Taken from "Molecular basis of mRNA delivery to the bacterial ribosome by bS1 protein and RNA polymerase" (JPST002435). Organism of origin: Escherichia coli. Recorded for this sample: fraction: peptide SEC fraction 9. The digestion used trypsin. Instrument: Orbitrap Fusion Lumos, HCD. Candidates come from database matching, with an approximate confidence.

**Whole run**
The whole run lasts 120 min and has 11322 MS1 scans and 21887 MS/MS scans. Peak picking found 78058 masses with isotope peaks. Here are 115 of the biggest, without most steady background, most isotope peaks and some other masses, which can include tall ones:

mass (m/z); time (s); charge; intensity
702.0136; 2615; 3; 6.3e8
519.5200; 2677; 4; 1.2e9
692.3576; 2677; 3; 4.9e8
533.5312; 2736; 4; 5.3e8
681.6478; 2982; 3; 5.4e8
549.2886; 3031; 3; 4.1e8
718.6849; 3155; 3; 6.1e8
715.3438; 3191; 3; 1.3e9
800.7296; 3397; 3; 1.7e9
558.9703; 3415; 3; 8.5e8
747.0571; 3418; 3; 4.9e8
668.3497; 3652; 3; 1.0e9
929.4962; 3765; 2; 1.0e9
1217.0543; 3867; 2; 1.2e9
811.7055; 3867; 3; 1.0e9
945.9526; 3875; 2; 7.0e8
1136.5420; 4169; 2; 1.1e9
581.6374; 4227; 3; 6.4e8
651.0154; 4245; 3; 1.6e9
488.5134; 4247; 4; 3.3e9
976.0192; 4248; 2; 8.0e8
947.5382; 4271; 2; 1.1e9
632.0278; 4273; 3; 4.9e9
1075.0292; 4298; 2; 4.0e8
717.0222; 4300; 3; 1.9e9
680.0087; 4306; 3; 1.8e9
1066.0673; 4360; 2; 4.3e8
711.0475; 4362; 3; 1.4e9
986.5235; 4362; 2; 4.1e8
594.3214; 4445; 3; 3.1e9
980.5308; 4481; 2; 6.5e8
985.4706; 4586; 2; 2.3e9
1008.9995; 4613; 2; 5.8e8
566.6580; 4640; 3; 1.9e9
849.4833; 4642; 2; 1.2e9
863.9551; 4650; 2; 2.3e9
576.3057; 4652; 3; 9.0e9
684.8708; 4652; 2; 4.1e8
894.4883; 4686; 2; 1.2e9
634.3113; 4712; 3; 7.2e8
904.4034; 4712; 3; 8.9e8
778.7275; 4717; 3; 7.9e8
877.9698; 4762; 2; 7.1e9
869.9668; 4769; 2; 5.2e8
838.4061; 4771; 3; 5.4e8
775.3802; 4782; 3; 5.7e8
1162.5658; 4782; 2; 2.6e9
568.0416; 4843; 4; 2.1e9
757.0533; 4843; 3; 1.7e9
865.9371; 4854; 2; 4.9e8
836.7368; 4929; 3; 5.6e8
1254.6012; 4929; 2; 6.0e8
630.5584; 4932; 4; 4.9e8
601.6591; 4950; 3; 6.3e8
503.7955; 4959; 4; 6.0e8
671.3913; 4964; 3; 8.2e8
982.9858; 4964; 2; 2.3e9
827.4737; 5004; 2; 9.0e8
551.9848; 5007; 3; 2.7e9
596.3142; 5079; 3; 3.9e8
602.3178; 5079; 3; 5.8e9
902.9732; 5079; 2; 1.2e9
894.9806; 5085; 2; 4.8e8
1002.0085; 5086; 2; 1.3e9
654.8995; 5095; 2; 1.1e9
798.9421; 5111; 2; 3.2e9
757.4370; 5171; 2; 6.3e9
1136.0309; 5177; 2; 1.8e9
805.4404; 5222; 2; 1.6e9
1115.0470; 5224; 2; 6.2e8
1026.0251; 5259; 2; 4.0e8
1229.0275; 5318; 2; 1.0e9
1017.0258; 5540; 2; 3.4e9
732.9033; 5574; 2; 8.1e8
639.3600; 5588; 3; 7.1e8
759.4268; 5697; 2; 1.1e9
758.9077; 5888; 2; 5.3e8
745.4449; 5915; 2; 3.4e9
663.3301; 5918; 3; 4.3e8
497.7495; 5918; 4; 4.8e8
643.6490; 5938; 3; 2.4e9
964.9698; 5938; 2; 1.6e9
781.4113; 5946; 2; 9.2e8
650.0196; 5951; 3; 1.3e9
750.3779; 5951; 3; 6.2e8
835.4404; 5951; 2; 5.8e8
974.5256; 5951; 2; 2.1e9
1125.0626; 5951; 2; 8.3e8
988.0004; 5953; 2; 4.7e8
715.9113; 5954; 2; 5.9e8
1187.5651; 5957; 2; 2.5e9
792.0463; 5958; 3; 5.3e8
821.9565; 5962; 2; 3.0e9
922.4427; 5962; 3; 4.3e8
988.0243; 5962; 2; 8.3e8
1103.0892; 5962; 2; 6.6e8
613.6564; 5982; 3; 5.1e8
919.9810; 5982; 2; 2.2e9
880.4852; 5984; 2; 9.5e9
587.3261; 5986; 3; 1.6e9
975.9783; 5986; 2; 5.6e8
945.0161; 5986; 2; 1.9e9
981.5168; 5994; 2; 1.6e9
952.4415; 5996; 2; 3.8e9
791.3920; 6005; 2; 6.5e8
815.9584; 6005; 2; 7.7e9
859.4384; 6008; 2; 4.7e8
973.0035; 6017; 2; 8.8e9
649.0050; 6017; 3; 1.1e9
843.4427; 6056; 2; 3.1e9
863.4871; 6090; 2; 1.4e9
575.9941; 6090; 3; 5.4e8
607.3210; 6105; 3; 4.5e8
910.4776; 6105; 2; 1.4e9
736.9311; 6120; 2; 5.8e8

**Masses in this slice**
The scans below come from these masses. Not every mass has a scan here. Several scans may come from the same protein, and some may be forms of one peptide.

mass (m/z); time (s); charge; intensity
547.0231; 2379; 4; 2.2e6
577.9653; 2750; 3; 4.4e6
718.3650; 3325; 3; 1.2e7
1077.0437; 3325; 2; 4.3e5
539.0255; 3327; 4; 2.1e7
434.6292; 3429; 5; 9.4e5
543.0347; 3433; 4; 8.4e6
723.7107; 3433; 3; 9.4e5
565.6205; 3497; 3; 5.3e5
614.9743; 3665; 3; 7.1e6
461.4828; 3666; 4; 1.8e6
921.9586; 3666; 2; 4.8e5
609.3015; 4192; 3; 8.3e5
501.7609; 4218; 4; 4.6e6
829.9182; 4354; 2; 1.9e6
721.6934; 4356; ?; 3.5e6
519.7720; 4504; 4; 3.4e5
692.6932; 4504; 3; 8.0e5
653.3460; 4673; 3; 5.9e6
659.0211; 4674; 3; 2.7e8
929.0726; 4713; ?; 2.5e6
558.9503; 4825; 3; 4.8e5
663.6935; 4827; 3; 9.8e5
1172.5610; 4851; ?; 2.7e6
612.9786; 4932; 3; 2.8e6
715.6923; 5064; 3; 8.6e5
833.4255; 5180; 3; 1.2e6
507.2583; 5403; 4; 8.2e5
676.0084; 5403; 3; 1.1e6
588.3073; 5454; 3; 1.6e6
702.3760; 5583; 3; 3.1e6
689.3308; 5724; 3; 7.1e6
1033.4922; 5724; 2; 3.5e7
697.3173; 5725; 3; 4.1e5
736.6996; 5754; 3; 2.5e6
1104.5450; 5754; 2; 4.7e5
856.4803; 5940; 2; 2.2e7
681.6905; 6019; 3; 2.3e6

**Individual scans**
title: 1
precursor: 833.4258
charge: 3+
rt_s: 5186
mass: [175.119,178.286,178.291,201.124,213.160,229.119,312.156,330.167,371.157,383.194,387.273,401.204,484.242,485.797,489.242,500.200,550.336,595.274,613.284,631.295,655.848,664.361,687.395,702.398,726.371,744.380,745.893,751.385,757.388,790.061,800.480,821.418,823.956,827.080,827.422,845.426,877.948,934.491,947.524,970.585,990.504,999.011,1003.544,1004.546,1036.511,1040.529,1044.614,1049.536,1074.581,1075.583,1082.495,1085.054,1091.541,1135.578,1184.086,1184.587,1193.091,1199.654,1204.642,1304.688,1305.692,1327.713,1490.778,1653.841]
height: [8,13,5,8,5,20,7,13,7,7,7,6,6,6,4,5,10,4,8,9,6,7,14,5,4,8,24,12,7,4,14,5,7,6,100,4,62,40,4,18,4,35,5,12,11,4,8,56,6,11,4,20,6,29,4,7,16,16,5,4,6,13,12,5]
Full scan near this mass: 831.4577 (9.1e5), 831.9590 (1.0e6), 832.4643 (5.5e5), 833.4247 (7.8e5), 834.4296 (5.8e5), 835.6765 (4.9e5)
Identified fragments:
175.12	y1 +R
387.27	y3 +VI
550.34	y4 +Y
687.40	y5 +H
800.48	y6 +L
970.59	y8 +GI
485.80	y8²⁺
1199.65	y10 +ND
1327.71	y11 +Q
664.36	y11²⁺
1490.78	y12 +Y
745.89	y12²⁺
1653.84	y13 +Y
827.42	y13²⁺
877.95	y14²⁺ +T
934.49	y15²⁺ +L
999.01	y16²⁺ +E
1049.54	y17²⁺ +T
1085.05	y18²⁺ +A
1135.58	y19²⁺ +T
757.39	y19³⁺
1193.09	y20²⁺ +D
229.12	b2 +ID
330.17	b3 +T
401.20	b4 +A
631.30	b6 +TE
744.38	b7 +L
845.43	b8 +T
655.85	y11-NH3²⁺
990.50	y16-NH3²⁺
1040.53	y17-H2O²⁺
1184.09	y20-H2O²⁺
1184.59	y20-NH3²⁺
312.16	b3-H2O
383.19	b4-H2O
484.24	b5-H2O
613.28	b6-H2O
726.37	b7-H2O
201.12	a2
213.16	internal-VI
Call: IDTATELTYYQNDGILHYVIR 99%
Source protein: Aconitate hydratase A (acnA, P25516)

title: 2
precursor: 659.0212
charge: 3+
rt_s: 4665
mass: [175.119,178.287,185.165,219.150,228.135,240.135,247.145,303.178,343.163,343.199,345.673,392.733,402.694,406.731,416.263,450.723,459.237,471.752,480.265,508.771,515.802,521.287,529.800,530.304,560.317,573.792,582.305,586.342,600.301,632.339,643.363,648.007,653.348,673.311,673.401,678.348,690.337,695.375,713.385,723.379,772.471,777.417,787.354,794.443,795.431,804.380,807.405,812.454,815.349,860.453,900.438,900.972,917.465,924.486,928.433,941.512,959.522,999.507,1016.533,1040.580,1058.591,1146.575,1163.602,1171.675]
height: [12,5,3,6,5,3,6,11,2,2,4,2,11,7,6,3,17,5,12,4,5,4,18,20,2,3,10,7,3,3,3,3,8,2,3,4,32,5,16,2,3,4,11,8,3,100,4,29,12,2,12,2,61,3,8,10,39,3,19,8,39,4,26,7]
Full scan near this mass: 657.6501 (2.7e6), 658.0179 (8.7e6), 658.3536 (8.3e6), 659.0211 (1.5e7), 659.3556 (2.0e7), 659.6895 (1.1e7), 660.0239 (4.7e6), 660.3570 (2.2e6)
Identified fragments:
175.12	y1 +R
303.18	y2 +Q
416.26	y3 +L
530.30	y4 +N
690.34	y5 +C[Carbamidomethyl]
345.67	y5²⁺
804.38	y6 +N
402.69	y6²⁺
917.47	y7 +I
459.24	y7²⁺
1016.53	y8 +V
508.77	y8²⁺
1163.60	y9 +F
582.31	y9²⁺
600.30	b5
713.39	b6 +L
812.45	b7 +V
406.73	b7²⁺
959.52	b8 +F
480.27	b8²⁺
1058.59	b9 +V
529.80	b9²⁺
1171.68	b10 +I
586.34	b10²⁺
643.36	b11²⁺ +N
723.38	b12²⁺ +C[Carbamidomethyl]
900.97	b15²⁺ +NLQ
673.31	y5-NH3
787.35	y6-NH3
900.44	y7-NH3
450.72	y7-NH3²⁺
999.51	y8-NH3
1146.58	y9-NH3
573.79	y9-NH3²⁺
240.14	b2-H2O
695.38	b6-H2O
794.44	b7-H2O
795.43	b7-NH3
941.51	b8-H2O
471.75	b8-NH3²⁺
1040.58	b9-H2O
521.29	b9-NH3²⁺
653.35	precursor-NH3³⁺
219.15	internal-VF-CO
228.14	internal-NL
247.15	internal-VF
343.16	internal-LDN
Call: EKLDNLVFVINC[Carbamidomethyl]NLQR 99%
Source protein: Pyruvate dehydrogenase E1 component (aceE, P0AFG9)

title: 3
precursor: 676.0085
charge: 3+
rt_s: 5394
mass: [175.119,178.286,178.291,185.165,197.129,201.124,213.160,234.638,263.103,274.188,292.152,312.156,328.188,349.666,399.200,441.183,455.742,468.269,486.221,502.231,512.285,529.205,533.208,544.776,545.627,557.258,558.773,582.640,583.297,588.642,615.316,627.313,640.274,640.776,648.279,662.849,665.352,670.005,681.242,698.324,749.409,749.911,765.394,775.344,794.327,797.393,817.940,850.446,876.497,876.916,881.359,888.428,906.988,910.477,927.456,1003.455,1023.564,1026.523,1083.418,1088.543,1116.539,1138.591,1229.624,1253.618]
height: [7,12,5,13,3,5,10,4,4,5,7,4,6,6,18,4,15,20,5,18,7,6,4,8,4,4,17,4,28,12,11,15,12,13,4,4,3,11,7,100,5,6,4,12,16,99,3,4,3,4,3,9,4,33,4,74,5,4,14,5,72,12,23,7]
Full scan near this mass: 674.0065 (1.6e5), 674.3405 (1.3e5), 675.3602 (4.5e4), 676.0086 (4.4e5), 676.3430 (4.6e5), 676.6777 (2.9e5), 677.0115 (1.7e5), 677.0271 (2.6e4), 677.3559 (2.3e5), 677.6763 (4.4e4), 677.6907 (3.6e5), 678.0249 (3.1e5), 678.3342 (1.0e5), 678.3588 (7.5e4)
Identified fragments:
175.12	y1 +R
274.19	y2 +V
468.27	y4 +GH
234.64	y4²⁺
583.30	y5 +D
292.15	y5²⁺
698.32	y6 +D
349.67	y6²⁺
797.39	y7 +V
399.20	y7²⁺
910.48	y8 +L
455.74	y8²⁺
1023.56	y9 +I
512.29	y9²⁺
1138.59	y10 +D
749.41	y13²⁺ +FVL
817.94	y14²⁺ +H
545.63	y14³⁺
588.64	y15³⁺ +E
263.10	b2 +FD
529.21	b4 +EH
775.34	b6 +FV
888.43	b7 +L
1003.46	b8 +D
502.23	b8²⁺
1116.54	b9 +I
558.77	b9²⁺
1229.62	b10 +L
615.32	b10²⁺
876.92	b15²⁺
1088.54	a9
670.01	precursor-H2O³⁺
185.17	internal-VL-CO
213.16	internal-VL
328.19	internal-VLD
749.91	y13²⁺ iso1
Call: FDEHFVLDILVDDGHVR 99%
Source protein: Fumarate reductase flavoprotein subunit (frdA, P00363)

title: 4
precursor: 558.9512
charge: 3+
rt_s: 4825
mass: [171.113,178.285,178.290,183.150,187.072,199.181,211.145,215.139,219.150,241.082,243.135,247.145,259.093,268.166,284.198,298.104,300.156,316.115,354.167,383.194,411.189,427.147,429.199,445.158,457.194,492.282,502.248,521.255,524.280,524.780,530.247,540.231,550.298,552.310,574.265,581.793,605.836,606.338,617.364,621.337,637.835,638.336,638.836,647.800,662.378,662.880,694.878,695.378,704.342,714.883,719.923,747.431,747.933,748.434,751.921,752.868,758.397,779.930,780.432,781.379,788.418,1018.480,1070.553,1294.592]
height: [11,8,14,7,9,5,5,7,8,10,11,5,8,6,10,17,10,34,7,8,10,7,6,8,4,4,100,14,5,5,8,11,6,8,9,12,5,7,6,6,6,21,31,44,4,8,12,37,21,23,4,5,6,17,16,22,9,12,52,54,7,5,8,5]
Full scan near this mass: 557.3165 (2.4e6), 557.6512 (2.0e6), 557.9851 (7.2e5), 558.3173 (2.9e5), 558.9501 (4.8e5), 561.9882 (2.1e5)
Identified fragments:
550.30	y4
621.34	y5 +A
758.40	y6 +H
1018.48	y8 +EM
574.27	y9²⁺ +E
1294.59	y10 +F
647.80	y10²⁺
704.34	y11²⁺ +L
752.87	y12²⁺ +P
502.25	y12³⁺
781.38	y13²⁺ +G
521.26	y13³⁺
171.11	b2 +IG
268.17	b3 +P
300.16	internal-ADL
Call: IGPLFEEMHADLFR 99%
Source protein: Isocitrate dehydrogenase kinase/phosphatase (aceK, Q8X607)

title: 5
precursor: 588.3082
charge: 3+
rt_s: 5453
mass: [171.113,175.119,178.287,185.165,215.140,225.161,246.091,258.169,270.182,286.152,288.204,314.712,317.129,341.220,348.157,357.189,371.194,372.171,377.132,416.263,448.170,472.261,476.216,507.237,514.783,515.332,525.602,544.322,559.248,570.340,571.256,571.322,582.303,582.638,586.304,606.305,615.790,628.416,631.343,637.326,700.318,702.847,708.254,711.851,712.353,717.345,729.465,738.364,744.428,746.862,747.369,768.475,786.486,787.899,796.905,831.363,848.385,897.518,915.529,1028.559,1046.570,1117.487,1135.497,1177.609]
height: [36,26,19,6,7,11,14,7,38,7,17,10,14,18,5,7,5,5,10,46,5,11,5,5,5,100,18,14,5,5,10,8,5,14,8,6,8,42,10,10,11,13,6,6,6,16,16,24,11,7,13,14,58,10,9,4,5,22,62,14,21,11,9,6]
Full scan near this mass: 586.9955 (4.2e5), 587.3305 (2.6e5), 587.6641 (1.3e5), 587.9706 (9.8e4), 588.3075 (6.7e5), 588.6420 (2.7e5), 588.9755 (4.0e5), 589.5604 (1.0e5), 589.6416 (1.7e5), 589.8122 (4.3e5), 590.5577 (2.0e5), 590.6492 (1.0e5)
Identified fragments:
175.12	y1 +R
288.20	y2 +I
416.26	y3 +Q
515.33	y4 +V
258.17	y4²⁺
628.42	y5 +L
314.71	y5²⁺
729.47	y6 +T
786.49	y7 +G
915.53	y8 +E
1046.57	y9 +M
1177.61	y10 +M
711.85	y12²⁺ +MN
747.37	y13²⁺ +A
796.91	y14²⁺ +V
171.11	b2 +GL
270.18	b3 +V
341.22	b4 +A
472.26	b5 +M
586.30	b6 +N
717.35	b7 +M
848.39	b8 +M
1135.50	b11 +EGT
768.48	y7-H2O
897.52	y8-H2O
1028.56	y9-H2O
514.78	y9-H2O²⁺
637.33	y11-H2O²⁺
702.85	y12-H2O²⁺
738.36	y13-H2O²⁺
787.90	y14-H2O²⁺
700.32	b7-NH3
831.36	b8-NH3
1117.49	b11-H2O
582.30	precursor-H2O³⁺
215.14	internal-TL
246.09	internal-MN
317.13	internal-AMN
377.13	internal-MNM
448.17	internal-AMNM
712.35	y12²⁺ iso1
Call: GLVAMNMMEGTLVQIR 99%
Source protein: Fumarate reductase flavoprotein subunit (frdA, P00363)

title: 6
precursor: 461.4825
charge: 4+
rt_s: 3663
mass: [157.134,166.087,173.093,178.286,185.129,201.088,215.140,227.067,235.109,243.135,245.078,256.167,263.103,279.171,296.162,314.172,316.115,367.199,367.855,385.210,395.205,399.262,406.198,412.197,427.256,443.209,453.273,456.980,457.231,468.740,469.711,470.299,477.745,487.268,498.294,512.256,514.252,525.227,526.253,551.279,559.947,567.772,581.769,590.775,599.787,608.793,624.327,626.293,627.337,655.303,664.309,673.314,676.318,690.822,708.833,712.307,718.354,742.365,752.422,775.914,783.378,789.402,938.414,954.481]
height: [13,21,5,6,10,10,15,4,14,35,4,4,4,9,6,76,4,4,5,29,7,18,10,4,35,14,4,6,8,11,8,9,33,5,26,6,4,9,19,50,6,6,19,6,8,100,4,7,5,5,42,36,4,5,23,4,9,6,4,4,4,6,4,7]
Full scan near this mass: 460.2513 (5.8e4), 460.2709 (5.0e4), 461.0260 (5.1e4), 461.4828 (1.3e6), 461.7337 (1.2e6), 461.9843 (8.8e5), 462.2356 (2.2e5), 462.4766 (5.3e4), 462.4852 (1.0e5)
Identified fragments:
166.09	y1 +F
279.17	y2 +L
487.27	y4 +HA
624.33	y5 +H
752.42	y6 +K
954.48	y8 +SD
477.75	y8²⁺
551.28	y9²⁺ +F
367.86	y9³⁺
608.79	y10²⁺ +D
406.20	y10³⁺
673.31	y11²⁺ +E
708.83	y12²⁺ +A
243.14	b2 +IE
314.17	b3 +A
427.26	b4 +L
498.29	b5 +A
627.34	b6 +E
742.37	b7 +D
559.95	b15³⁺
468.74	y8-H2O²⁺
599.79	y10-H2O²⁺
664.31	y11-H2O²⁺
296.16	b3-H2O
215.14	a2
399.26	a4
470.30	a5
456.98	precursor-H2O⁴⁺
157.13	internal-AL-CO
173.09	internal-EA-CO
185.13	internal-AL
201.09	internal-EA
227.07	internal-ED-H2O
235.11	internal-FS
245.08	internal-ED
256.17	internal-ALA
263.10	internal-DF
316.12	internal-AED
385.21	internal-EALA
457.23	precursor-H2O⁴⁺ iso1
Call: IEALAEDFSDKHHALF 99%
Source protein: Glutamine--fructose-6-phosphate aminotransferase [isomerizing] (glmS, Q8XEG2)

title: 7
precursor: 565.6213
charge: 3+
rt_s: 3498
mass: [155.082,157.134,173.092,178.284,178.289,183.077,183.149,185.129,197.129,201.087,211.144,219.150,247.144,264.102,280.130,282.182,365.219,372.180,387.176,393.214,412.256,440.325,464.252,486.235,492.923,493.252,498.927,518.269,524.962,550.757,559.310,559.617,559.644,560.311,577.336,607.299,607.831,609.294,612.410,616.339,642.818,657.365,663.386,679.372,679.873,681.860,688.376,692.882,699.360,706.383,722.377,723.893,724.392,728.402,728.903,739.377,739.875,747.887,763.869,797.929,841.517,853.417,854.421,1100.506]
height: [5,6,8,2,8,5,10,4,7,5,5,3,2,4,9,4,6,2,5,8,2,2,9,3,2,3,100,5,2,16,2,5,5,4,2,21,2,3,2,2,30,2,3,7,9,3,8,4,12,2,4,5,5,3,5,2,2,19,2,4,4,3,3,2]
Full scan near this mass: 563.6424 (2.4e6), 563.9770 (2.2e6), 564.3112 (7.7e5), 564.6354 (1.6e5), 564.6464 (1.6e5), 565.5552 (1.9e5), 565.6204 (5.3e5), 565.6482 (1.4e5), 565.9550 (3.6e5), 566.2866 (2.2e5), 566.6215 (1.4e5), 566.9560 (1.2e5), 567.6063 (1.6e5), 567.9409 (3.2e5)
Identified fragments:
264.10	y2 +MN
372.18	y6²⁺
486.24	y8²⁺ +LD
1100.51	y9 +E
550.76	y9²⁺
607.30	y10²⁺ +I
642.82	y11²⁺ +A
699.36	y12²⁺ +L
747.89	y13²⁺ +P
498.93	y13³⁺
201.09	b2 +EA
724.39	b7
739.38	y13-NH3²⁺
183.08	b2-H2O
280.13	b3-H2O
393.21	b4-H2O
464.25	b5-H2O
577.34	b6-H2O
706.38	b7-H2O
173.09	a2
559.62	precursor-H2O³⁺
282.18	internal-APL
739.88	y13-NH3²⁺ iso1
Call: EAPLAIELDHDKVMN 99%
Source protein: Large ribosomal subunit protein bL25 (rplY, P68919)

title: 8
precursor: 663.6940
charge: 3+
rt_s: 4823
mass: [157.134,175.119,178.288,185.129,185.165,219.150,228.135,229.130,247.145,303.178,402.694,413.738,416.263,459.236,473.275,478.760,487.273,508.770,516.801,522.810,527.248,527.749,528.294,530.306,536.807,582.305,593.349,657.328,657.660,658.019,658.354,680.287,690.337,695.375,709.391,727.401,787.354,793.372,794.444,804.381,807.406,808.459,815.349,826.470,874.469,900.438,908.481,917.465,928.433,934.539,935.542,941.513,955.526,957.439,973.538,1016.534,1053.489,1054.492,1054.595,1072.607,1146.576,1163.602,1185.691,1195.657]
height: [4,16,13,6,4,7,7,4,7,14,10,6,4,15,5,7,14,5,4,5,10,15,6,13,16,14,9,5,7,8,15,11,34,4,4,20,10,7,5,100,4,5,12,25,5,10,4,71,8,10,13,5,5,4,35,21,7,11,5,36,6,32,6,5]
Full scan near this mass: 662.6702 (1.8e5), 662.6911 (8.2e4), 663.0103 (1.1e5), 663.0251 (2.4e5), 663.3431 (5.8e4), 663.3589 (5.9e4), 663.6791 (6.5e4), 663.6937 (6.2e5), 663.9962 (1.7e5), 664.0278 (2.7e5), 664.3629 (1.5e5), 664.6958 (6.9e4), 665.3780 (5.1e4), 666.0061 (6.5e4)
Against scan 2, the neutral mass is about 14.02 Da heavier. The peaks in common include scan 2's y6, y6²⁺, y7, y7²⁺, y8, y8²⁺, y9 and y9²⁺. Shifted by that mass, divided by the ion's charge: scan 2's b6 to 727.40, b7 to 826.47, b7²⁺ to 413.74, b8 to 973.54, b8²⁺ to 487.27.
Identified fragments:
175.12	y1 +R
303.18	y2 +Q
416.26	y3 +L
530.31	y4 +N
690.34	y5 +C[Carbamidomethyl]
804.38	y6 +N
402.69	y6²⁺
917.47	y7 +I
459.24	y7²⁺
1016.53	y8 +V
508.77	y8²⁺
1163.60	y9 +F
582.31	y9²⁺
727.40	b6
826.47	b7 +V
413.74	b7²⁺
973.54	b8 +F
487.27	b8²⁺
1072.61	b9 +V
536.81	b9²⁺
1185.69	b10 +I
593.35	b10²⁺
787.35	y6-NH3
900.44	y7-NH3
1146.58	y9-NH3
709.39	b6-H2O
808.46	b7-H2O
955.53	b8-H2O
478.76	b8-NH3²⁺
1054.60	b9-H2O
528.29	b9-NH3²⁺
658.02	precursor-NH3³⁺
219.15	internal-VF-CO
228.14	internal-NL
247.15	internal-VF
658.35	precursor-NH3³⁺ iso1
Call: E[Methyl]KLDNLVFVINC[Carbamidomethyl]NLQR 55%; else EKLD[Methyl]NLVFVINC[Carbamidomethyl]NLQR 20%; else EK[Methyl]LDNLVFVINC[Carbamidomethyl]NLQR 10%
Source protein: Pyruvate dehydrogenase E1 component (aceE, P0AFG9)

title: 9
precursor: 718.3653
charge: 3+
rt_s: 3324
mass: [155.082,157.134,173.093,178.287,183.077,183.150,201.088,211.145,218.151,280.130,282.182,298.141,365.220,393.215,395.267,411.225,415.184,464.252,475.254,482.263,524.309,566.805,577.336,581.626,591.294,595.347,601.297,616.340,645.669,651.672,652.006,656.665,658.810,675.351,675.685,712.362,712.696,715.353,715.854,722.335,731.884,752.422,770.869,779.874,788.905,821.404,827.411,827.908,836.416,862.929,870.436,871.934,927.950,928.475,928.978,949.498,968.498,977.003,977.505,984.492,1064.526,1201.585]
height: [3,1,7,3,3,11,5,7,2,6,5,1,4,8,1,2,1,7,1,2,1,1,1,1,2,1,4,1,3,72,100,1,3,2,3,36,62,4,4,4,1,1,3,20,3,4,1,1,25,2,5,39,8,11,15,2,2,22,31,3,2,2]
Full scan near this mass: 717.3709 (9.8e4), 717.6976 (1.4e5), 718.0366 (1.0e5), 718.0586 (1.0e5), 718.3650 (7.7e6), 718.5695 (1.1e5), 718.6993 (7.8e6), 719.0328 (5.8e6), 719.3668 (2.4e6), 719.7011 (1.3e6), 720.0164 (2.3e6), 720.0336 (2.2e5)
Relative to scan 7, this peptide measures about 458.23 Da heavier. Shared peaks include scan 7's b2. Shifted by that mass, divided by the ion's charge: that scan's y2 to 722.34 (y6 here), y6²⁺ to 601.30 (y10²⁺ here), y8²⁺ to 715.35 (y12²⁺ here), y9²⁺ to 779.87 (y13²⁺ here), y10²⁺ to 836.42 (y14²⁺ here).
Identified fragments:
218.15	y2 +AK
591.29	y5 +NMQ
722.34	y6 +M
821.40	y7 +V
949.50	y8 +K
475.25	y8²⁺
1064.53	y9 +D
1201.59	y10 +H
601.30	y10²⁺
658.81	y11²⁺ +D
715.35	y12²⁺ +L
779.87	y13²⁺ +E
836.42	y14²⁺ +I
871.93	y15²⁺ +A
928.48	y16²⁺ +L
977.00	y17²⁺ +P
651.67	y17³⁺
675.35	y18³⁺ +A
201.09	b2 +EA
298.14	b3 +P
411.23	b4 +L
482.26	b5 +A
595.35	b6 +I
770.87	y13-H2O²⁺
827.41	y14-H2O²⁺
827.91	y14-NH3²⁺
862.93	y15-H2O²⁺
968.50	y17-NH3²⁺
183.08	b2-H2O
280.13	b3-H2O
393.22	b4-H2O
464.25	b5-H2O
577.34	b6-H2O
173.09	a2
712.36	precursor-H2O³⁺
712.70	precursor-NH3³⁺
183.15	internal-PL-CO
211.15	internal-PL
282.18	internal-APL
395.27	internal-PLAI
524.31	internal-PLAIE
652.01	y17³⁺ iso1
675.69	y18³⁺ iso1
715.85	y12²⁺ iso1
928.98	y16²⁺ iso1
977.51	y17²⁺ iso1
Call: EAPLAIELDHDKVMNMQAK 99%
Source protein: Large ribosomal subunit protein bL25 (rplY, P68919)

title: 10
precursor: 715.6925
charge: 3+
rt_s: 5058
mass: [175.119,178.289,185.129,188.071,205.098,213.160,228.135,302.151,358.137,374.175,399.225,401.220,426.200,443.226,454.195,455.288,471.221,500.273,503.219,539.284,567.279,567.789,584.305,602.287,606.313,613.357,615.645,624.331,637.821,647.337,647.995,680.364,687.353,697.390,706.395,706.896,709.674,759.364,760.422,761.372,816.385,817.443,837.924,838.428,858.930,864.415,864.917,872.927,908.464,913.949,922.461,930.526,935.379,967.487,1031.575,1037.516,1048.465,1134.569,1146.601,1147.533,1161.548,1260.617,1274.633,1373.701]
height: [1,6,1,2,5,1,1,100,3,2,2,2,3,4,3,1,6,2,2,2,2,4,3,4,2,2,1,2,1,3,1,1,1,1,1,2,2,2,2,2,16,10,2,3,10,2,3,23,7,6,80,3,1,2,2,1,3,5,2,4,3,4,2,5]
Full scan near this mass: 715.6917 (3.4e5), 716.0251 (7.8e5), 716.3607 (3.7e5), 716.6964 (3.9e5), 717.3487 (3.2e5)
Identified fragments:
205.10	y1 +W
302.15	y2 +P
401.22	y3 +V
837.92	y14²⁺
1037.52	y18²⁺
358.14	b4
471.22	b5 +I
584.31	b6 +I
697.39	b7 +I
759.36	b14²⁺
816.39	b15²⁺ +N
872.93	b16²⁺ +I
922.46	b17²⁺ +V
454.20	b5-NH3
567.28	b6-NH3
680.36	b7-NH3
864.42	b16-NH3²⁺
913.95	b17-NH3²⁺
443.23	a5
213.16	internal-IV
228.14	internal-NI
838.43	y14²⁺ iso1
864.92	b16-NH3²⁺ iso1
Call: AGDNIIISQMEHHANIVPW 99%
Source protein: Cysteine desulfurase (sufS, Q7ADI4)

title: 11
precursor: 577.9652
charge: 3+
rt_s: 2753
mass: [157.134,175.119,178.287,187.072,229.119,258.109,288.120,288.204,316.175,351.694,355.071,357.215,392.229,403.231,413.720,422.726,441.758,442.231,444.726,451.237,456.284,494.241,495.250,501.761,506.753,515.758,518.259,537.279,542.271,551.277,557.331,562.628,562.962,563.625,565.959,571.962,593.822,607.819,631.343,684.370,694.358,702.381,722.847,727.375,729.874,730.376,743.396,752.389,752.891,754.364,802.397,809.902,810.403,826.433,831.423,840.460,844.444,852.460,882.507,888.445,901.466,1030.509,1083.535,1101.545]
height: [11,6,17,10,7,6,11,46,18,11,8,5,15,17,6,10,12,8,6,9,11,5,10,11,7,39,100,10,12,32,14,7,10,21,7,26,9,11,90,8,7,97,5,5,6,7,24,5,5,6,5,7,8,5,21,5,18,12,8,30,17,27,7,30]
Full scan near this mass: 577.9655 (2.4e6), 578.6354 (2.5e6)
Identified fragments:
175.12	y1 +R
288.20	y2 +L
403.23	y3 +D
518.26	y4 +D
631.34	y5 +I
316.18	y5²⁺
702.38	y6 +A
351.69	y6²⁺
831.42	y7 +E
888.45	y8 +G
444.73	y8²⁺
495.25	y9²⁺ +T
752.39	y14²⁺
809.90	y15²⁺ +D
229.12	b2 +LD
357.22	b3 +K
456.28	b4 +V
557.33	b5 +T
743.40	b7 +GE
844.44	b8 +T
422.73	b8²⁺
901.47	b9 +G
451.24	b9²⁺
1030.51	b10 +E
515.76	b10²⁺
1101.55	b11 +A
551.28	b11²⁺
607.82	b12²⁺ +I
722.85	b14²⁺ +DD
684.37	y6-H2O
826.43	b8-H2O
413.72	b8-H2O²⁺
442.23	b9-H2O²⁺
506.75	b10-H2O²⁺
1083.54	b11-H2O
542.27	b11-H2O²⁺
571.96	precursor-H2O³⁺
187.07	internal-GE
258.11	internal-GEA
288.12	internal-TGE
752.89	y14²⁺ iso1
810.40	y15²⁺ iso1
Call: LDKVTGETGEAIDDLR 99%
Source protein: UPF0149 protein YgfB (ygfB, P0A8C6)

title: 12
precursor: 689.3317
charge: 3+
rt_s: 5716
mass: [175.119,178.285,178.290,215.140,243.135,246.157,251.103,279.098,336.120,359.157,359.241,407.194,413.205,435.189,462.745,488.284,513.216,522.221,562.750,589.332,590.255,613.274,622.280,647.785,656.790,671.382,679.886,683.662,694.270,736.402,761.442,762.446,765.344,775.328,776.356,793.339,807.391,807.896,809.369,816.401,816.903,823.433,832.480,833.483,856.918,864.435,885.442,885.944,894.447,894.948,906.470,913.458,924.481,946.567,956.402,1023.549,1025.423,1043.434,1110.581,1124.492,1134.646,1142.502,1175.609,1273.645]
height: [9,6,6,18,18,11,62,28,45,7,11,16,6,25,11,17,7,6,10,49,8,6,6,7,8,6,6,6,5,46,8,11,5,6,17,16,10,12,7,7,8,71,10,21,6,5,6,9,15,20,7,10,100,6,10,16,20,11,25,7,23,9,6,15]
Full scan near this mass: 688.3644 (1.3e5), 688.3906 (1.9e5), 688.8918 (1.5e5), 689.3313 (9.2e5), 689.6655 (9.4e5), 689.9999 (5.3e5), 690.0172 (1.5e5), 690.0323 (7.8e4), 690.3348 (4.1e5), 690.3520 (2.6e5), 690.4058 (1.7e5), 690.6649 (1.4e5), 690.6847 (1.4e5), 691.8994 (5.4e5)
Identified fragments:
175.12	y1 +R
246.16	y2 +A
359.24	y3 +L
488.28	y4 +E
589.33	y5 +T
736.40	y6 +F
823.43	y7 +S
924.48	y8 +T
462.75	y8²⁺
1023.55	y9 +V
1110.58	y10 +S
1273.65	y11 +Y
816.40	y15²⁺
894.45	y17²⁺ +GV
279.10	b2 +DY
336.12	b3 +G
435.19	b4 +V
694.27	b7 +GSD
793.34	b8 +V
956.40	b9 +Y
1043.43	b10 +S
1142.50	b11 +V
906.47	y8-H2O
807.39	y15-H2O²⁺
807.90	y15-NH3²⁺
885.44	y17-H2O²⁺
775.33	b8-H2O
1025.42	b10-H2O
1124.49	b11-H2O
251.10	a2
407.19	a4
765.34	a8
683.66	precursor-NH3³⁺
215.14	internal-EL-CO
243.14	internal-EL
359.16	internal-VGSD
816.90	y15²⁺ iso1
885.94	y17-H2O²⁺ iso1
894.95	y17²⁺ iso1
Call: DYGVGSDVYSVTSFTELAR 99%
Source protein: Pyruvate dehydrogenase E1 component (aceE, P0AFG9)

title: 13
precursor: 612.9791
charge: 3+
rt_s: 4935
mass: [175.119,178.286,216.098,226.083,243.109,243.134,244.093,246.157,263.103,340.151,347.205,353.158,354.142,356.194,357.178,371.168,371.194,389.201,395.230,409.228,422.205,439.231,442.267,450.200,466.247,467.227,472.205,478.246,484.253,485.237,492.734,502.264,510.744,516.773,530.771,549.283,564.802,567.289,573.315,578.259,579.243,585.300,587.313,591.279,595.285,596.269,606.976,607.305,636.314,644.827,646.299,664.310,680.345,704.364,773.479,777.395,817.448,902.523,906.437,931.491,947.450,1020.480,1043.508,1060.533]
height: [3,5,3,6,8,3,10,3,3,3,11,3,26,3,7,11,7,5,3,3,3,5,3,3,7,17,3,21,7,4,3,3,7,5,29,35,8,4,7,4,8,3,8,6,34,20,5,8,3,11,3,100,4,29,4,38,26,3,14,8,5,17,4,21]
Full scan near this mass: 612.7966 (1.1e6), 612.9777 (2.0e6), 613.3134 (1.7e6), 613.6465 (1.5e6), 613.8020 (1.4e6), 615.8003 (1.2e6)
Identified fragments:
175.12	y1 +R
246.16	y2 +A
347.21	y3 +T
478.25	y4 +M
549.28	y5 +A
664.31	y6 +D
777.40	y7 +L
389.20	y7²⁺
906.44	y8 +E
1020.48	y9 +N
510.74	y9²⁺
567.29	y10²⁺ +I
263.10	b2 +FD
591.28	b5 +KEA
704.36	b6 +L
817.45	b7 +I
409.23	b7²⁺
931.49	b8 +N
466.25	b8²⁺
1060.53	b9 +E
530.77	b9²⁺
587.31	b10²⁺ +L
644.83	b11²⁺ +D
680.35	b12²⁺ +A
646.30	y6-H2O
1043.51	b9-NH3
636.31	b11-NH3²⁺
606.98	precursor-H2O³⁺
607.31	precursor-NH3³⁺
216.10	internal-NE-CO
226.08	internal-NE-H2O
243.13	internal-EL
244.09	internal-NE
357.18	internal-INE
442.27	internal-KEAL
472.21	internal-NELD
Call: FDKEALINELDAMTAR 99%
Source protein: Putative dehydratase subunit YjiM (yjiM, P39384)

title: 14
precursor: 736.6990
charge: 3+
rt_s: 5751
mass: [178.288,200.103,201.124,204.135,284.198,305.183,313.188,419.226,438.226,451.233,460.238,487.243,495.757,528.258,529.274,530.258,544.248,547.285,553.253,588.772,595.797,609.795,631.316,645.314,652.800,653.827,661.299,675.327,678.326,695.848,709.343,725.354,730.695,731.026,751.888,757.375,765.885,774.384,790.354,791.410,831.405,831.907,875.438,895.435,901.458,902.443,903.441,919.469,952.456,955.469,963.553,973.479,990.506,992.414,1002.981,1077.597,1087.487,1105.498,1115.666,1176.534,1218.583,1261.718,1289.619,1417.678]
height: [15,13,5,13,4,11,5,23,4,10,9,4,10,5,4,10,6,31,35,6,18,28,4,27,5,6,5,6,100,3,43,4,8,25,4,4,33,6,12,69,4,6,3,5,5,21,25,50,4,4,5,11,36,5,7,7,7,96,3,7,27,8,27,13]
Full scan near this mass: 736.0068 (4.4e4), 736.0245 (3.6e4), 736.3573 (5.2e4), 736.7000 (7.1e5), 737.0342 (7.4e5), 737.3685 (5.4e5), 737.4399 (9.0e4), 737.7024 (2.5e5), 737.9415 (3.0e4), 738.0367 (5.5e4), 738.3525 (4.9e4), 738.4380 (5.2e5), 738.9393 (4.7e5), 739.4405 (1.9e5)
Identified fragments:
204.14	y2 +GK
305.18	y3 +T
419.23	y4 +N
547.29	y5 +Q
678.33	y6 +M
791.41	y7 +L
919.47	y8 +Q
460.24	y8²⁺
990.51	y9 +A
495.76	y9²⁺
528.26	b4
675.33	b5 +F
790.35	b6 +D
903.44	b7 +I
1105.50	b9 +SD
553.25	b9²⁺
1218.58	b10 +I
609.80	b10²⁺
1289.62	b11 +A
645.31	b11²⁺
1417.68	b12 +Q
709.34	b12²⁺
765.89	b13²⁺ +L
831.41	b14²⁺ +M
895.44	b15²⁺ +Q
952.46	b16²⁺ +N
1002.98	b17²⁺ +T
529.27	y5-H2O
530.26	y5-NH3
661.30	y6-NH3
774.38	y7-NH3
901.46	y8-H2O
902.44	y8-NH3
451.23	y8-H2O²⁺
973.48	y9-NH3
487.24	y9-NH3²⁺
831.91	y15-H2O²⁺
1087.49	b9-H2O
544.25	b9-H2O²⁺
757.38	b13-NH3²⁺
875.44	a7
730.70	precursor-H2O³⁺
731.03	precursor-NH3³⁺
200.10	internal-AQ
201.12	internal-IS
313.19	internal-IAQ
Call: LNYHFDISDIAQLMQNTGK 99%
Source protein: Protein YiiM (yiiM, P32157)

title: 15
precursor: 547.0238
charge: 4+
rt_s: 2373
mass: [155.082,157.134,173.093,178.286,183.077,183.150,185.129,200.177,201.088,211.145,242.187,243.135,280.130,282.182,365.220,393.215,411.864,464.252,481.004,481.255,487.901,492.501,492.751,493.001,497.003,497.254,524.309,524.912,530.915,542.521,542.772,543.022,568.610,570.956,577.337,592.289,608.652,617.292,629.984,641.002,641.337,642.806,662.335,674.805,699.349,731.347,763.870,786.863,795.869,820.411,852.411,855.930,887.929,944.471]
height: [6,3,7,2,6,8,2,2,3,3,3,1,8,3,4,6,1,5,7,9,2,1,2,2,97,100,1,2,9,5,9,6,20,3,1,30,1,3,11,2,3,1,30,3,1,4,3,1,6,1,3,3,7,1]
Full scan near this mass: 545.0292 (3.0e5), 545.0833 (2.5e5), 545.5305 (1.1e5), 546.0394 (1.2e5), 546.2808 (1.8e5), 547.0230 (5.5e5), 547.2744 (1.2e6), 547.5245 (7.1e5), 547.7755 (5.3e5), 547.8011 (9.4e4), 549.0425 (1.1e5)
Against scan 9, the neutral mass is about 31.99 Da heavier. Recurring here: scan 9's b2. Moved by the same mass, divided by the ion's charge: scan 9's y10²⁺ to 617.29, y11²⁺ to 674.81, y12²⁺ to 731.35, y13²⁺ to 795.87, y14²⁺ to 852.41.
Identified fragments:
617.29	y10²⁺
411.86	y10³⁺
674.81	y11²⁺ +D
731.35	y12²⁺ +L
487.90	y12³⁺
795.87	y13²⁺ +E
530.92	y13³⁺
852.41	y14²⁺ +I
568.61	y14³⁺
887.93	y15²⁺ +A
592.29	y15³⁺
944.47	y16²⁺ +L
629.98	y16³⁺
662.34	y17³⁺ +P
497.00	y17⁴⁺
201.09	b2 +EA
642.81	y11-CH4SO²⁺
699.35	y12-CH4SO²⁺
763.87	y13-CH4SO²⁺
786.86	y13-H2O²⁺
820.41	y14-CH4SO²⁺
855.93	y15-CH4SO²⁺
183.08	b2-H2O
280.13	b3-H2O
393.22	b4-H2O
464.25	b5-H2O
577.34	b6-H2O
173.09	a2
542.52	precursor-H2O⁴⁺
542.77	precursor-NH3⁴⁺
282.18	internal-APL
524.31	internal-PLAIE
497.25	y17⁴⁺ iso1
543.02	precursor-NH3⁴⁺ iso1
Call: EAPLAIELDHDKVM[Oxidation]NM[Oxidation]QAK 90%
Source protein: Large ribosomal subunit protein bL25 (rplY, P68919)

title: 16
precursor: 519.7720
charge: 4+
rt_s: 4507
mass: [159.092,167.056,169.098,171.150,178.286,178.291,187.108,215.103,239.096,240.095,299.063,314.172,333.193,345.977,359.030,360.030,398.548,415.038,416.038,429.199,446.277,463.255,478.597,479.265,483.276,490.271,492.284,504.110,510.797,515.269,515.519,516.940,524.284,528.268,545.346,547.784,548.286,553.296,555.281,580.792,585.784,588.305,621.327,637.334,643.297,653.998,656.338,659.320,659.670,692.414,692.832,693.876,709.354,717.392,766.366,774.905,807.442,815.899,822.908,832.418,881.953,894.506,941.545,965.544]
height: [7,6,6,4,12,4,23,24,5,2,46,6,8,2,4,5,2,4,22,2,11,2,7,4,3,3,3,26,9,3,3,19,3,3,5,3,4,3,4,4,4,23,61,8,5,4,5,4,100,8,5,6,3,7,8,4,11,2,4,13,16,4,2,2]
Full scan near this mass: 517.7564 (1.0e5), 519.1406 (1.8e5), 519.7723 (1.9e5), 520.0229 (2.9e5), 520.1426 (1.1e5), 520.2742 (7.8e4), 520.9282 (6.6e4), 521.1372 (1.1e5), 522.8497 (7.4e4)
Identified fragments:
333.19	y2 +WK
446.28	y3 +L
545.35	y4 +V
692.41	y5 +F
807.44	y6 +D
717.39	y11²⁺
478.60	y11³⁺
774.91	y12²⁺ +D
516.94	y12³⁺
832.42	y13²⁺ +D
555.28	y13³⁺
881.95	y14²⁺ +V
588.31	y14³⁺
621.33	y15³⁺ +V
659.67	y16³⁺ +D
215.10	b2 +VD
314.17	b3 +V
528.27	b5 +VD
643.30	b6 +D
692.83	b12²⁺
766.37	b13²⁺ +F
815.90	b14²⁺ +V
187.11	a2
515.27	precursor-H2O⁴⁺
515.52	precursor-NH3⁴⁺
429.20	internal-DVVD
159.09	immonium W
Call: VDVVDDKRNPMDFVLWK 99%
Source protein: Cysteine--tRNA ligase (cysS, P21888)

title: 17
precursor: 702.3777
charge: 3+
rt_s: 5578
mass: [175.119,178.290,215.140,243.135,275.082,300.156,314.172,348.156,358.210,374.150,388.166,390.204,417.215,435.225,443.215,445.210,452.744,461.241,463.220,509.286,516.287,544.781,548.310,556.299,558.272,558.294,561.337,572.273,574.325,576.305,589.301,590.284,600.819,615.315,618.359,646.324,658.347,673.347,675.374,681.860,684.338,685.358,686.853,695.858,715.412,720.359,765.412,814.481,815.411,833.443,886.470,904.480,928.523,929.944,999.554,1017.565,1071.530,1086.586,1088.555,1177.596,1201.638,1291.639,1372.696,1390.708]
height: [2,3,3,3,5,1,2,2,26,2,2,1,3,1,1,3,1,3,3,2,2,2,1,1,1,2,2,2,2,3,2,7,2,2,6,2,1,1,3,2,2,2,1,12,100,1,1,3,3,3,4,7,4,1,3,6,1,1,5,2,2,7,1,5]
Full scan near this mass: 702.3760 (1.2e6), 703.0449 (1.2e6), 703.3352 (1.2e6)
Identified fragments:
175.12	y1 +R
561.34	y5
618.36	y6 +G
715.41	y7 +P
358.21	y7²⁺
814.48	y8 +V
928.52	y9 +N
1088.56	y10 +C[Carbamidomethyl]
544.78	y10²⁺
1201.64	y11 +I
765.41	y15²⁺
243.14	b2 +EL
300.16	b3 +G
463.22	b4 +Y
576.31	b5 +L
720.36	b7 +GS
833.44	b8 +L
904.48	b9 +A
1017.57	b10 +I
1177.60	b11 +C[Carbamidomethyl]
1291.64	b12 +N
1390.71	b13 +V
1071.53	y10-NH3
445.21	b4-H2O
558.29	b5-H2O
615.32	b6-H2O
886.47	b9-H2O
999.55	b10-H2O
1372.70	b13-H2O
215.14	a2
435.23	a4
548.31	a5
275.08	internal-C[Carbamidomethyl]N
374.15	internal-C[Carbamidomethyl]NV
388.17	internal-IC[Carbamidomethyl]N
Call: ELGYLGSLAIC[Carbamidomethyl]NVPGSSLVR 99%
Source protein: Glutamine--fructose-6-phosphate aminotransferase [isomerizing] (glmS, Q8XEG2)

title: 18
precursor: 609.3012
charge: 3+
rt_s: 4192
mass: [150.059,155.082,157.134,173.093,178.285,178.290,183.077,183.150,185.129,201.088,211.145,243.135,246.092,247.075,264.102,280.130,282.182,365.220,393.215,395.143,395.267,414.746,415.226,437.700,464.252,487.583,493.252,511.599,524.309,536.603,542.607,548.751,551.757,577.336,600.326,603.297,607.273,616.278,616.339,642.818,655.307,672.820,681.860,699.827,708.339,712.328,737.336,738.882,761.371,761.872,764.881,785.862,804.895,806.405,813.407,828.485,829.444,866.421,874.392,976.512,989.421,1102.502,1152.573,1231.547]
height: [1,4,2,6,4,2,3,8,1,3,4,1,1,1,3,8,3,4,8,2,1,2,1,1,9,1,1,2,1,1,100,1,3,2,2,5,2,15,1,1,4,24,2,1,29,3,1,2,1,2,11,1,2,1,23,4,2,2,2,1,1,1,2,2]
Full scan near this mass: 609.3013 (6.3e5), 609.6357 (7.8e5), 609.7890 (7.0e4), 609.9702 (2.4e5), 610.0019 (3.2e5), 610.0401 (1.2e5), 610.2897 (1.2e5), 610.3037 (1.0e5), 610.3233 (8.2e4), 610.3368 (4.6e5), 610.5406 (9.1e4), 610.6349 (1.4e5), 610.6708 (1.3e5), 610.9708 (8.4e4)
Against scan 7, this peptide measures about 131.04 Da heavier. The peaks in common include that scan's b2. Moved by the same mass, divided by the ion's charge: that scan's y2 to 395.14 (y3 here), y6²⁺ to 437.70 (y7²⁺ here), y8²⁺ to 551.76 (y9²⁺ here), y9 to 1231.55 (y10 here), y9²⁺ to 616.28 (y10²⁺ here).
Identified fragments:
150.06	y1 +M
264.10	y2 +N
395.14	y3 +M
737.34	y6 +DKV
874.39	y7 +H
437.70	y7²⁺
989.42	y8 +D
1102.50	y9 +L
551.76	y9²⁺
1231.55	y10 +E
616.28	y10²⁺
672.82	y11²⁺ +I
708.34	y12²⁺ +A
764.88	y13²⁺ +L
813.41	y14²⁺ +P
542.61	y14³⁺
201.09	b2 +EA
246.09	y2-H2O
247.08	y2-NH3
607.27	y10-H2O²⁺
699.83	y12-NH3²⁺
804.90	y14-NH3²⁺
183.08	b2-H2O
280.13	b3-H2O
393.22	b4-H2O
464.25	b5-H2O
577.34	b6-H2O
173.09	a2
603.30	precursor-H2O³⁺
157.13	internal-LA-CO
183.15	internal-PL-CO
185.13	internal-LA
211.15	internal-PL
243.14	internal-IE
282.18	internal-APL
395.27	internal-PLAI
524.31	internal-PLAIE
Call: EAPLAIELDHDKVMNM 99%
Source protein: Large ribosomal subunit protein bL25 (rplY, P68919)

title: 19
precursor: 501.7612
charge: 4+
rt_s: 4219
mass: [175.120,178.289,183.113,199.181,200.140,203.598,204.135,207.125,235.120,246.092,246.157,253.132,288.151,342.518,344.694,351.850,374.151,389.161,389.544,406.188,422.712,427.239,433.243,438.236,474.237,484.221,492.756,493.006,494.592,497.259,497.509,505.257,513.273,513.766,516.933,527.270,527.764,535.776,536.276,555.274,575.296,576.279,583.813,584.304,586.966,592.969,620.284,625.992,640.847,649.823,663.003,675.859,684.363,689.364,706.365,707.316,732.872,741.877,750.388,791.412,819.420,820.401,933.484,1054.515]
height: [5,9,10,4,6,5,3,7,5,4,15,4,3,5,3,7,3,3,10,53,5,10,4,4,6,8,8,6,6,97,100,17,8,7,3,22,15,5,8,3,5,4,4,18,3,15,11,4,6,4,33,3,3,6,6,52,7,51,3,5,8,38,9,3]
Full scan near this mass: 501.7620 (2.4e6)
Identified fragments:
175.12	y1 +R
246.16	y2 +A
406.19	y3 +C[Carbamidomethyl]
203.60	y3²⁺
505.26	y4 +V
253.13	y4²⁺
620.28	y5 +D
707.32	y6 +S
820.40	y7 +L
933.48	y8 +L
535.78	y9²⁺ +H
584.30	y10²⁺ +P
649.82	y11²⁺ +M
706.37	y12²⁺ +L
516.93	y13³⁺ +H
555.27	y14³⁺ +D
592.97	y15³⁺ +L
625.99	y16³⁺ +V
536.28	b9²⁺
433.24	b11³⁺ +LL
750.39	b13²⁺ +SD
586.97	b15³⁺ +VC[Carbamidomethyl]
389.16	y3-NH3
438.24	b4-H2O
575.30	b5-H2O
576.28	b5-NH3
288.15	b5-H2O²⁺
689.36	b6-NH3
344.69	b6-H2O²⁺
819.42	b7-H2O
1054.52	b9-NH3
527.27	b9-H2O²⁺
527.76	b9-NH3²⁺
583.81	b10-H2O²⁺
640.85	b11-NH3²⁺
684.36	b12-NH3²⁺
741.88	b13-NH3²⁺
791.41	b14-NH3²⁺
200.14	a2
497.26	precursor-H2O⁴⁺
497.51	precursor-NH3⁴⁺
207.13	internal-PH-CO
235.12	internal-PH
Call: QVLDHLMPHLLSDVC[Carbamidomethyl]AR 99%
Source protein: Bifunctional glutamine synthetase adenylyltransferase/adenylyl-removing enzyme (glnE, P30870)

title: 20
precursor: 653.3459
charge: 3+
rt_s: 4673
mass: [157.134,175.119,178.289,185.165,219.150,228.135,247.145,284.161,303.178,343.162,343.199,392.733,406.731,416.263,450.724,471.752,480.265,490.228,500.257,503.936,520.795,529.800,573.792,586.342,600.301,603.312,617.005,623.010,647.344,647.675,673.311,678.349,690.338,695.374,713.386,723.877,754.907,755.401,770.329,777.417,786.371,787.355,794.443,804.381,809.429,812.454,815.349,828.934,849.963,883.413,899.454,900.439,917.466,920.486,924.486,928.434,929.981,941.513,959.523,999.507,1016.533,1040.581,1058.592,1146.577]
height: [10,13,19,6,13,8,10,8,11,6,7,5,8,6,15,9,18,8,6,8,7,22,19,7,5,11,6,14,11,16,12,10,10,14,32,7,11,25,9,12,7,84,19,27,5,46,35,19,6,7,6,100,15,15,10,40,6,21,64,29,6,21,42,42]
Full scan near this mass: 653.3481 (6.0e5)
Relative to scan 2, this peptide measures about 17.03 Da lighter. Recurring here: scan 2's b8²⁺, b9, b9²⁺, b10²⁺, y1, y2, y3 and y5. Moved by the same mass, divided by the ion's charge: that scan's y6 to 787.36, y7 to 900.44, y7²⁺ to 450.72, y8 to 999.51, y8²⁺ to 500.26.
Identified fragments:
175.12	y1 +R
303.18	y2 +Q
416.26	y3 +L
690.34	y5 +C[Carbamidomethyl]N
787.36	y6 +N[Ammonia-loss]
900.44	y7 +I
450.72	y7²⁺
999.51	y8 +V
500.26	y8²⁺
1146.58	y9 +F
573.79	y9²⁺
600.30	b5
713.39	b6 +L
812.45	b7 +V
406.73	b7²⁺
959.52	b8 +F
480.27	b8²⁺
1058.59	b9 +V
529.80	b9²⁺
586.34	b10²⁺ +I
673.31	y5-NH3
770.33	y6-NH3
883.41	y7-NH3
695.37	b6-H2O
794.44	b7-H2O
941.51	b8-H2O
471.75	b8-NH3²⁺
1040.58	b9-H2O
520.80	b9-H2O²⁺
647.34	precursor-H2O³⁺
647.68	precursor-NH3³⁺
219.15	internal-VF-CO
228.14	internal-NL
247.15	internal-VF
343.16	internal-LDN
Call: EKLDNLVFVIN[Ammonia-loss]C[Carbamidomethyl]NLQR 65%; else EKLDNLVFVINC[Carbamidomethyl]N[Ammonia-loss]LQR 10%
Source protein: Pyruvate dehydrogenase E1 component (aceE, P0AFG9), if the peptide is right

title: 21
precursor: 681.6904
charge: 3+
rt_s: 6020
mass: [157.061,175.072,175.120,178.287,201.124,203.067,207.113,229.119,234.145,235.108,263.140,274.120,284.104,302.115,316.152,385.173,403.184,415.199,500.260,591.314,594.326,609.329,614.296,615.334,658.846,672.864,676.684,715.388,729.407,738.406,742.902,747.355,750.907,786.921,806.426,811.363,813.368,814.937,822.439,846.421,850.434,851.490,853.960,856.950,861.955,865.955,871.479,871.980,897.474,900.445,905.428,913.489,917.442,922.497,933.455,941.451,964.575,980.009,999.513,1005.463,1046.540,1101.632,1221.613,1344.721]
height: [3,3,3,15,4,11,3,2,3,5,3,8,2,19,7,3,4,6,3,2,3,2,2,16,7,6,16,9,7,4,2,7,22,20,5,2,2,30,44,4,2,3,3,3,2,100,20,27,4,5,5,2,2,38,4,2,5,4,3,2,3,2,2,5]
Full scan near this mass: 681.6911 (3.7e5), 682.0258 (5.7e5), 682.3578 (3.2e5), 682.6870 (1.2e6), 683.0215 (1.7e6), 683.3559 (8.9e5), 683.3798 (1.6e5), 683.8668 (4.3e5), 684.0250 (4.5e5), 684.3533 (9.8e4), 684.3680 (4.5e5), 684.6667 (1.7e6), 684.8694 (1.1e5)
Identified fragments:
175.12	y1 +R
594.33	y10²⁺
658.85	y11²⁺ +E
715.39	y12²⁺ +I
750.91	y13²⁺ +A
814.94	y14²⁺ +Q
871.48	y15²⁺ +L
302.12	b2 +DW
415.20	b3 +L
614.30	b5 +QA
806.43	y14-NH3²⁺
284.10	b2-H2O
274.12	a2
316.15	internal-ESV
871.98	y15²⁺ iso1
Call: DWLQAIESVIRE[Methyl]EGVER 10%; else DWLQAIESVIREE[Methyl]GVER 10%; else DWLQAIESVIREEGVE[Methyl]R 10%; else DWLQAIESVIR[Methyl]EEGVER 5%
Source protein: Pyruvate dehydrogenase E1 component (aceE, P0AFG9), if the peptide is right

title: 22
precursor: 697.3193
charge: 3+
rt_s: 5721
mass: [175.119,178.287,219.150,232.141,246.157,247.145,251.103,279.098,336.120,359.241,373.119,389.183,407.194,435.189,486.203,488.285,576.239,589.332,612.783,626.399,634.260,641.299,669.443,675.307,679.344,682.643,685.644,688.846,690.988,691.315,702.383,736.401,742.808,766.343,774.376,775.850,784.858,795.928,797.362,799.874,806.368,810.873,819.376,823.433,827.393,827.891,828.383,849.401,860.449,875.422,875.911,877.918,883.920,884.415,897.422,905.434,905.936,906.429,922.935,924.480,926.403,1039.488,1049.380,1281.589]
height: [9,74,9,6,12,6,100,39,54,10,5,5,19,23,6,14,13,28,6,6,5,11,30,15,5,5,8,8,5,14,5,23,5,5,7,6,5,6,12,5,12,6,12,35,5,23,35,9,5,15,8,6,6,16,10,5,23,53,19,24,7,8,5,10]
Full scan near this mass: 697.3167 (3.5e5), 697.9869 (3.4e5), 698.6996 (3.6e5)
Against scan 12, the neutral mass is about 23.96 Da heavier. Recurring here: scan 12's y1, y2, y3, y4, y5, y6, y7 and y8. Moved by the same mass, divided by the ion's charge: scan 12's y15²⁺ to 828.38, y17²⁺ to 906.43.
Identified fragments:
175.12	y1 +R
246.16	y2 +A
359.24	y3 +L
488.29	y4 +E
589.33	y5 +T
736.40	y6 +F
823.43	y7 +S
924.48	y8 +T
799.87	y14²⁺
828.38	y15²⁺ +G
877.92	y16²⁺ +V
906.43	y17²⁺ +G
279.10	b2 +DY
336.12	b3 +G
435.19	b4 +V
819.38	y15-H2O²⁺
897.42	y17-H2O²⁺
1049.38	b10-H2O
251.10	a2
407.19	a4
691.32	precursor-H2O³⁺
Call: DYGVGSDVYSVTSFTELAR plus an aluminium ion in place of three protons (+23.958 Da), site not determined 90%
Source protein: Pyruvate dehydrogenase E1 component (aceE, P0AFG9)

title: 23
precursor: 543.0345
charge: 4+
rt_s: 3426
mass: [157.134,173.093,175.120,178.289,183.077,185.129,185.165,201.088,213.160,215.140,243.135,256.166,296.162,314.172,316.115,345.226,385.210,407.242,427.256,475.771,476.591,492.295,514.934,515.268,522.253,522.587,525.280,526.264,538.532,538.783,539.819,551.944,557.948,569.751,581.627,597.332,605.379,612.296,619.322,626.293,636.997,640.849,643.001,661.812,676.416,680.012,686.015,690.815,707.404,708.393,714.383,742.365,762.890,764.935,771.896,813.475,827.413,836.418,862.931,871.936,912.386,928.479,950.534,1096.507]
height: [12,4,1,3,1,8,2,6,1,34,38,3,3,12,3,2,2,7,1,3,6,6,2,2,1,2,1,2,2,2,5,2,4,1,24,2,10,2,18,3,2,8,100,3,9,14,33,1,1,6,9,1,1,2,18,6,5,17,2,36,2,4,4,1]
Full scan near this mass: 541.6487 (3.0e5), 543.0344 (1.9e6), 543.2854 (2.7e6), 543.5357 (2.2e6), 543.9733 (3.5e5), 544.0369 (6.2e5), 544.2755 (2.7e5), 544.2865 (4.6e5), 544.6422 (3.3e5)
Relative to scan 6, this peptide measures about 326.21 Da heavier. Shared peaks include scan 6's b2, b3, b4 and b7. Shifted by that mass, divided by the ion's charge: that scan's y1 to 492.30 (y4 here), y2 to 605.38 (y5 here), y4 to 813.48 (y7 here), y5 to 950.53 (y8 here), y8²⁺ to 640.85 (y11²⁺ here).
Identified fragments:
175.12	y1 +R
345.23	y3 +LG
492.30	y4 +F
605.38	y5 +L
676.42	y6 +A
813.48	y7 +H
407.24	y7²⁺
950.53	y8 +H
475.77	y8²⁺
539.82	y9²⁺ +K
597.33	y10²⁺ +D
640.85	y11²⁺ +S
714.38	y12²⁺ +F
476.59	y12³⁺
771.90	y13²⁺ +D
514.93	y13³⁺
836.42	y14²⁺ +E
557.95	y14³⁺
871.94	y15²⁺ +A
581.63	y15³⁺
928.48	y16²⁺ +L
619.32	y16³⁺
643.00	y17³⁺ +A
686.02	y18³⁺ +E
243.14	b2 +IE
314.17	b3 +A
427.26	b4 +L
742.37	b7 +AED
522.25	b14³⁺
762.89	y13-H2O²⁺
827.41	y14-H2O²⁺
862.93	y15-H2O²⁺
296.16	b3-H2O
215.14	a2
538.53	precursor-H2O⁴⁺
538.78	precursor-NH3⁴⁺
157.13	internal-AL-CO
173.09	internal-EA-CO
183.08	internal-EA-H2O
185.13	internal-AL
201.09	internal-EA
256.17	internal-ALA
316.12	internal-AED
385.21	internal-EALA
515.27	y13³⁺ iso1
522.59	b14³⁺ iso1
Call: IEALAEDFSDKHHALFLGR 99%
Source protein: Glutamine--fructose-6-phosphate aminotransferase [isomerizing] (glmS, Q8XEG2)

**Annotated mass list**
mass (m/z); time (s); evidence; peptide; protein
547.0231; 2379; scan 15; EAPLAIELDHDKVM[Oxidation]NM[Oxidation]QAK; rplY
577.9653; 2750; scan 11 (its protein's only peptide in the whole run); LDKVTGETGEAIDDLR; ygfB (rests on one peptide)
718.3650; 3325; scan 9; EAPLAIELDHDKVMNMQAK; rplY
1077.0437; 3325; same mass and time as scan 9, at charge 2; EAPLAIELDHDKVMNMQAK; rplY
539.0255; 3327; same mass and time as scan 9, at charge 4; EAPLAIELDHDKVMNMQAK; rplY
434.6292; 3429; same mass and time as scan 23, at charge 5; IEALAEDFSDKHHALFLGR; glmS
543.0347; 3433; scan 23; IEALAEDFSDKHHALFLGR; glmS
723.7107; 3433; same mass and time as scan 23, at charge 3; IEALAEDFSDKHHALFLGR; glmS
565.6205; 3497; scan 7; EAPLAIELDHDKVMN; rplY
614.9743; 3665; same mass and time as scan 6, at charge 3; IEALAEDFSDKHHALF; glmS
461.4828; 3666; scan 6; IEALAEDFSDKHHALF; glmS
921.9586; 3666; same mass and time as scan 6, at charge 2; IEALAEDFSDKHHALF; glmS
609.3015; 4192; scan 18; EAPLAIELDHDKVMNM; rplY
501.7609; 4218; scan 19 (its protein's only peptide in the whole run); QVLDHLMPHLLSDVC[Carbamidomethyl]AR; glnE (rests on one peptide)
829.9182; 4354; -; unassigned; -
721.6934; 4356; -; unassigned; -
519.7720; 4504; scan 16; VDVVDDKRNPMDFVLWK; cysS
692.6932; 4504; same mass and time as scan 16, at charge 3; VDVVDDKRNPMDFVLWK; cysS
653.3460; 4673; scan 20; EKLDNLVFVIN[Ammonia-loss]C[Carbamidomethyl]NLQR (uncertain); aceE, if the peptide is right
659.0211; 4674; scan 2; EKLDNLVFVINC[Carbamidomethyl]NLQR; aceE
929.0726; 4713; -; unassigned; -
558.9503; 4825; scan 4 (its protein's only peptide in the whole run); IGPLFEEMHADLFR; aceK (rests on one peptide)
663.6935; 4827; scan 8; E[Methyl]KLDNLVFVINC[Carbamidomethyl]NLQR (site uncertain); aceE
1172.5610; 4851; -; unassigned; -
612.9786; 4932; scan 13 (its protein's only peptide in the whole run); FDKEALINELDAMTAR; yjiM (rests on one peptide)
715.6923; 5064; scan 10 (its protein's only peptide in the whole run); AGDNIIISQMEHHANIVPW; sufS (rests on one peptide)
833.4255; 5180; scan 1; IDTATELTYYQNDGILHYVIR; acnA
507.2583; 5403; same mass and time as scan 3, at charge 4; FDEHFVLDILVDDGHVR; frdA
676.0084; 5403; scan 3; FDEHFVLDILVDDGHVR; frdA
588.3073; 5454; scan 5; GLVAMNMMEGTLVQIR; frdA
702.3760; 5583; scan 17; ELGYLGSLAIC[Carbamidomethyl]NVPGSSLVR; glmS
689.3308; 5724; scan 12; DYGVGSDVYSVTSFTELAR; aceE
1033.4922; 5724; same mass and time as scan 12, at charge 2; DYGVGSDVYSVTSFTELAR; aceE
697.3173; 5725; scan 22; DYGVGSDVYSVTSFTELAR plus an aluminium ion in place of three protons (+23.958 Da), site not determined; aceE
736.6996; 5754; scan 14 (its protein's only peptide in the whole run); LNYHFDISDIAQLMQNTGK; yiiM (rests on one peptide)
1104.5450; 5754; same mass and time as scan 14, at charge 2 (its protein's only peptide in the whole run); LNYHFDISDIAQLMQNTGK; yiiM (rests on one peptide)
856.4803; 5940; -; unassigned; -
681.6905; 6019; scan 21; DWLQAIESVIRE[Methyl]EGVER (only a guess); aceE, if the peptide is right

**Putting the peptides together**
- Scans 2, 8, 12 and 22: 2 peptides of Pyruvate dehydrogenase E1 component (aceE, P0AFG9). These scans cover residues 249-264 and 749-767 of its 887 residues. Scans 20 and 21 may belong here too.
- Scans 3 and 5: 2 peptides of Fumarate reductase flavoprotein subunit (frdA, P00363). These scans cover residues 153-185 of its 602 residues.
- Scans 6, 17 and 23: 3 peptides of Glutamine--fructose-6-phosphate aminotransferase [isomerizing] (glmS, Q8XEG2). These scans cover residues 365-384 and 455-473 of its 609 residues.
- Scans 7, 9, 15 and 18: 3 peptides of Large ribosomal subunit protein bL25 (rplY, P68919). These scans cover residues 35-53 of its 94 residues.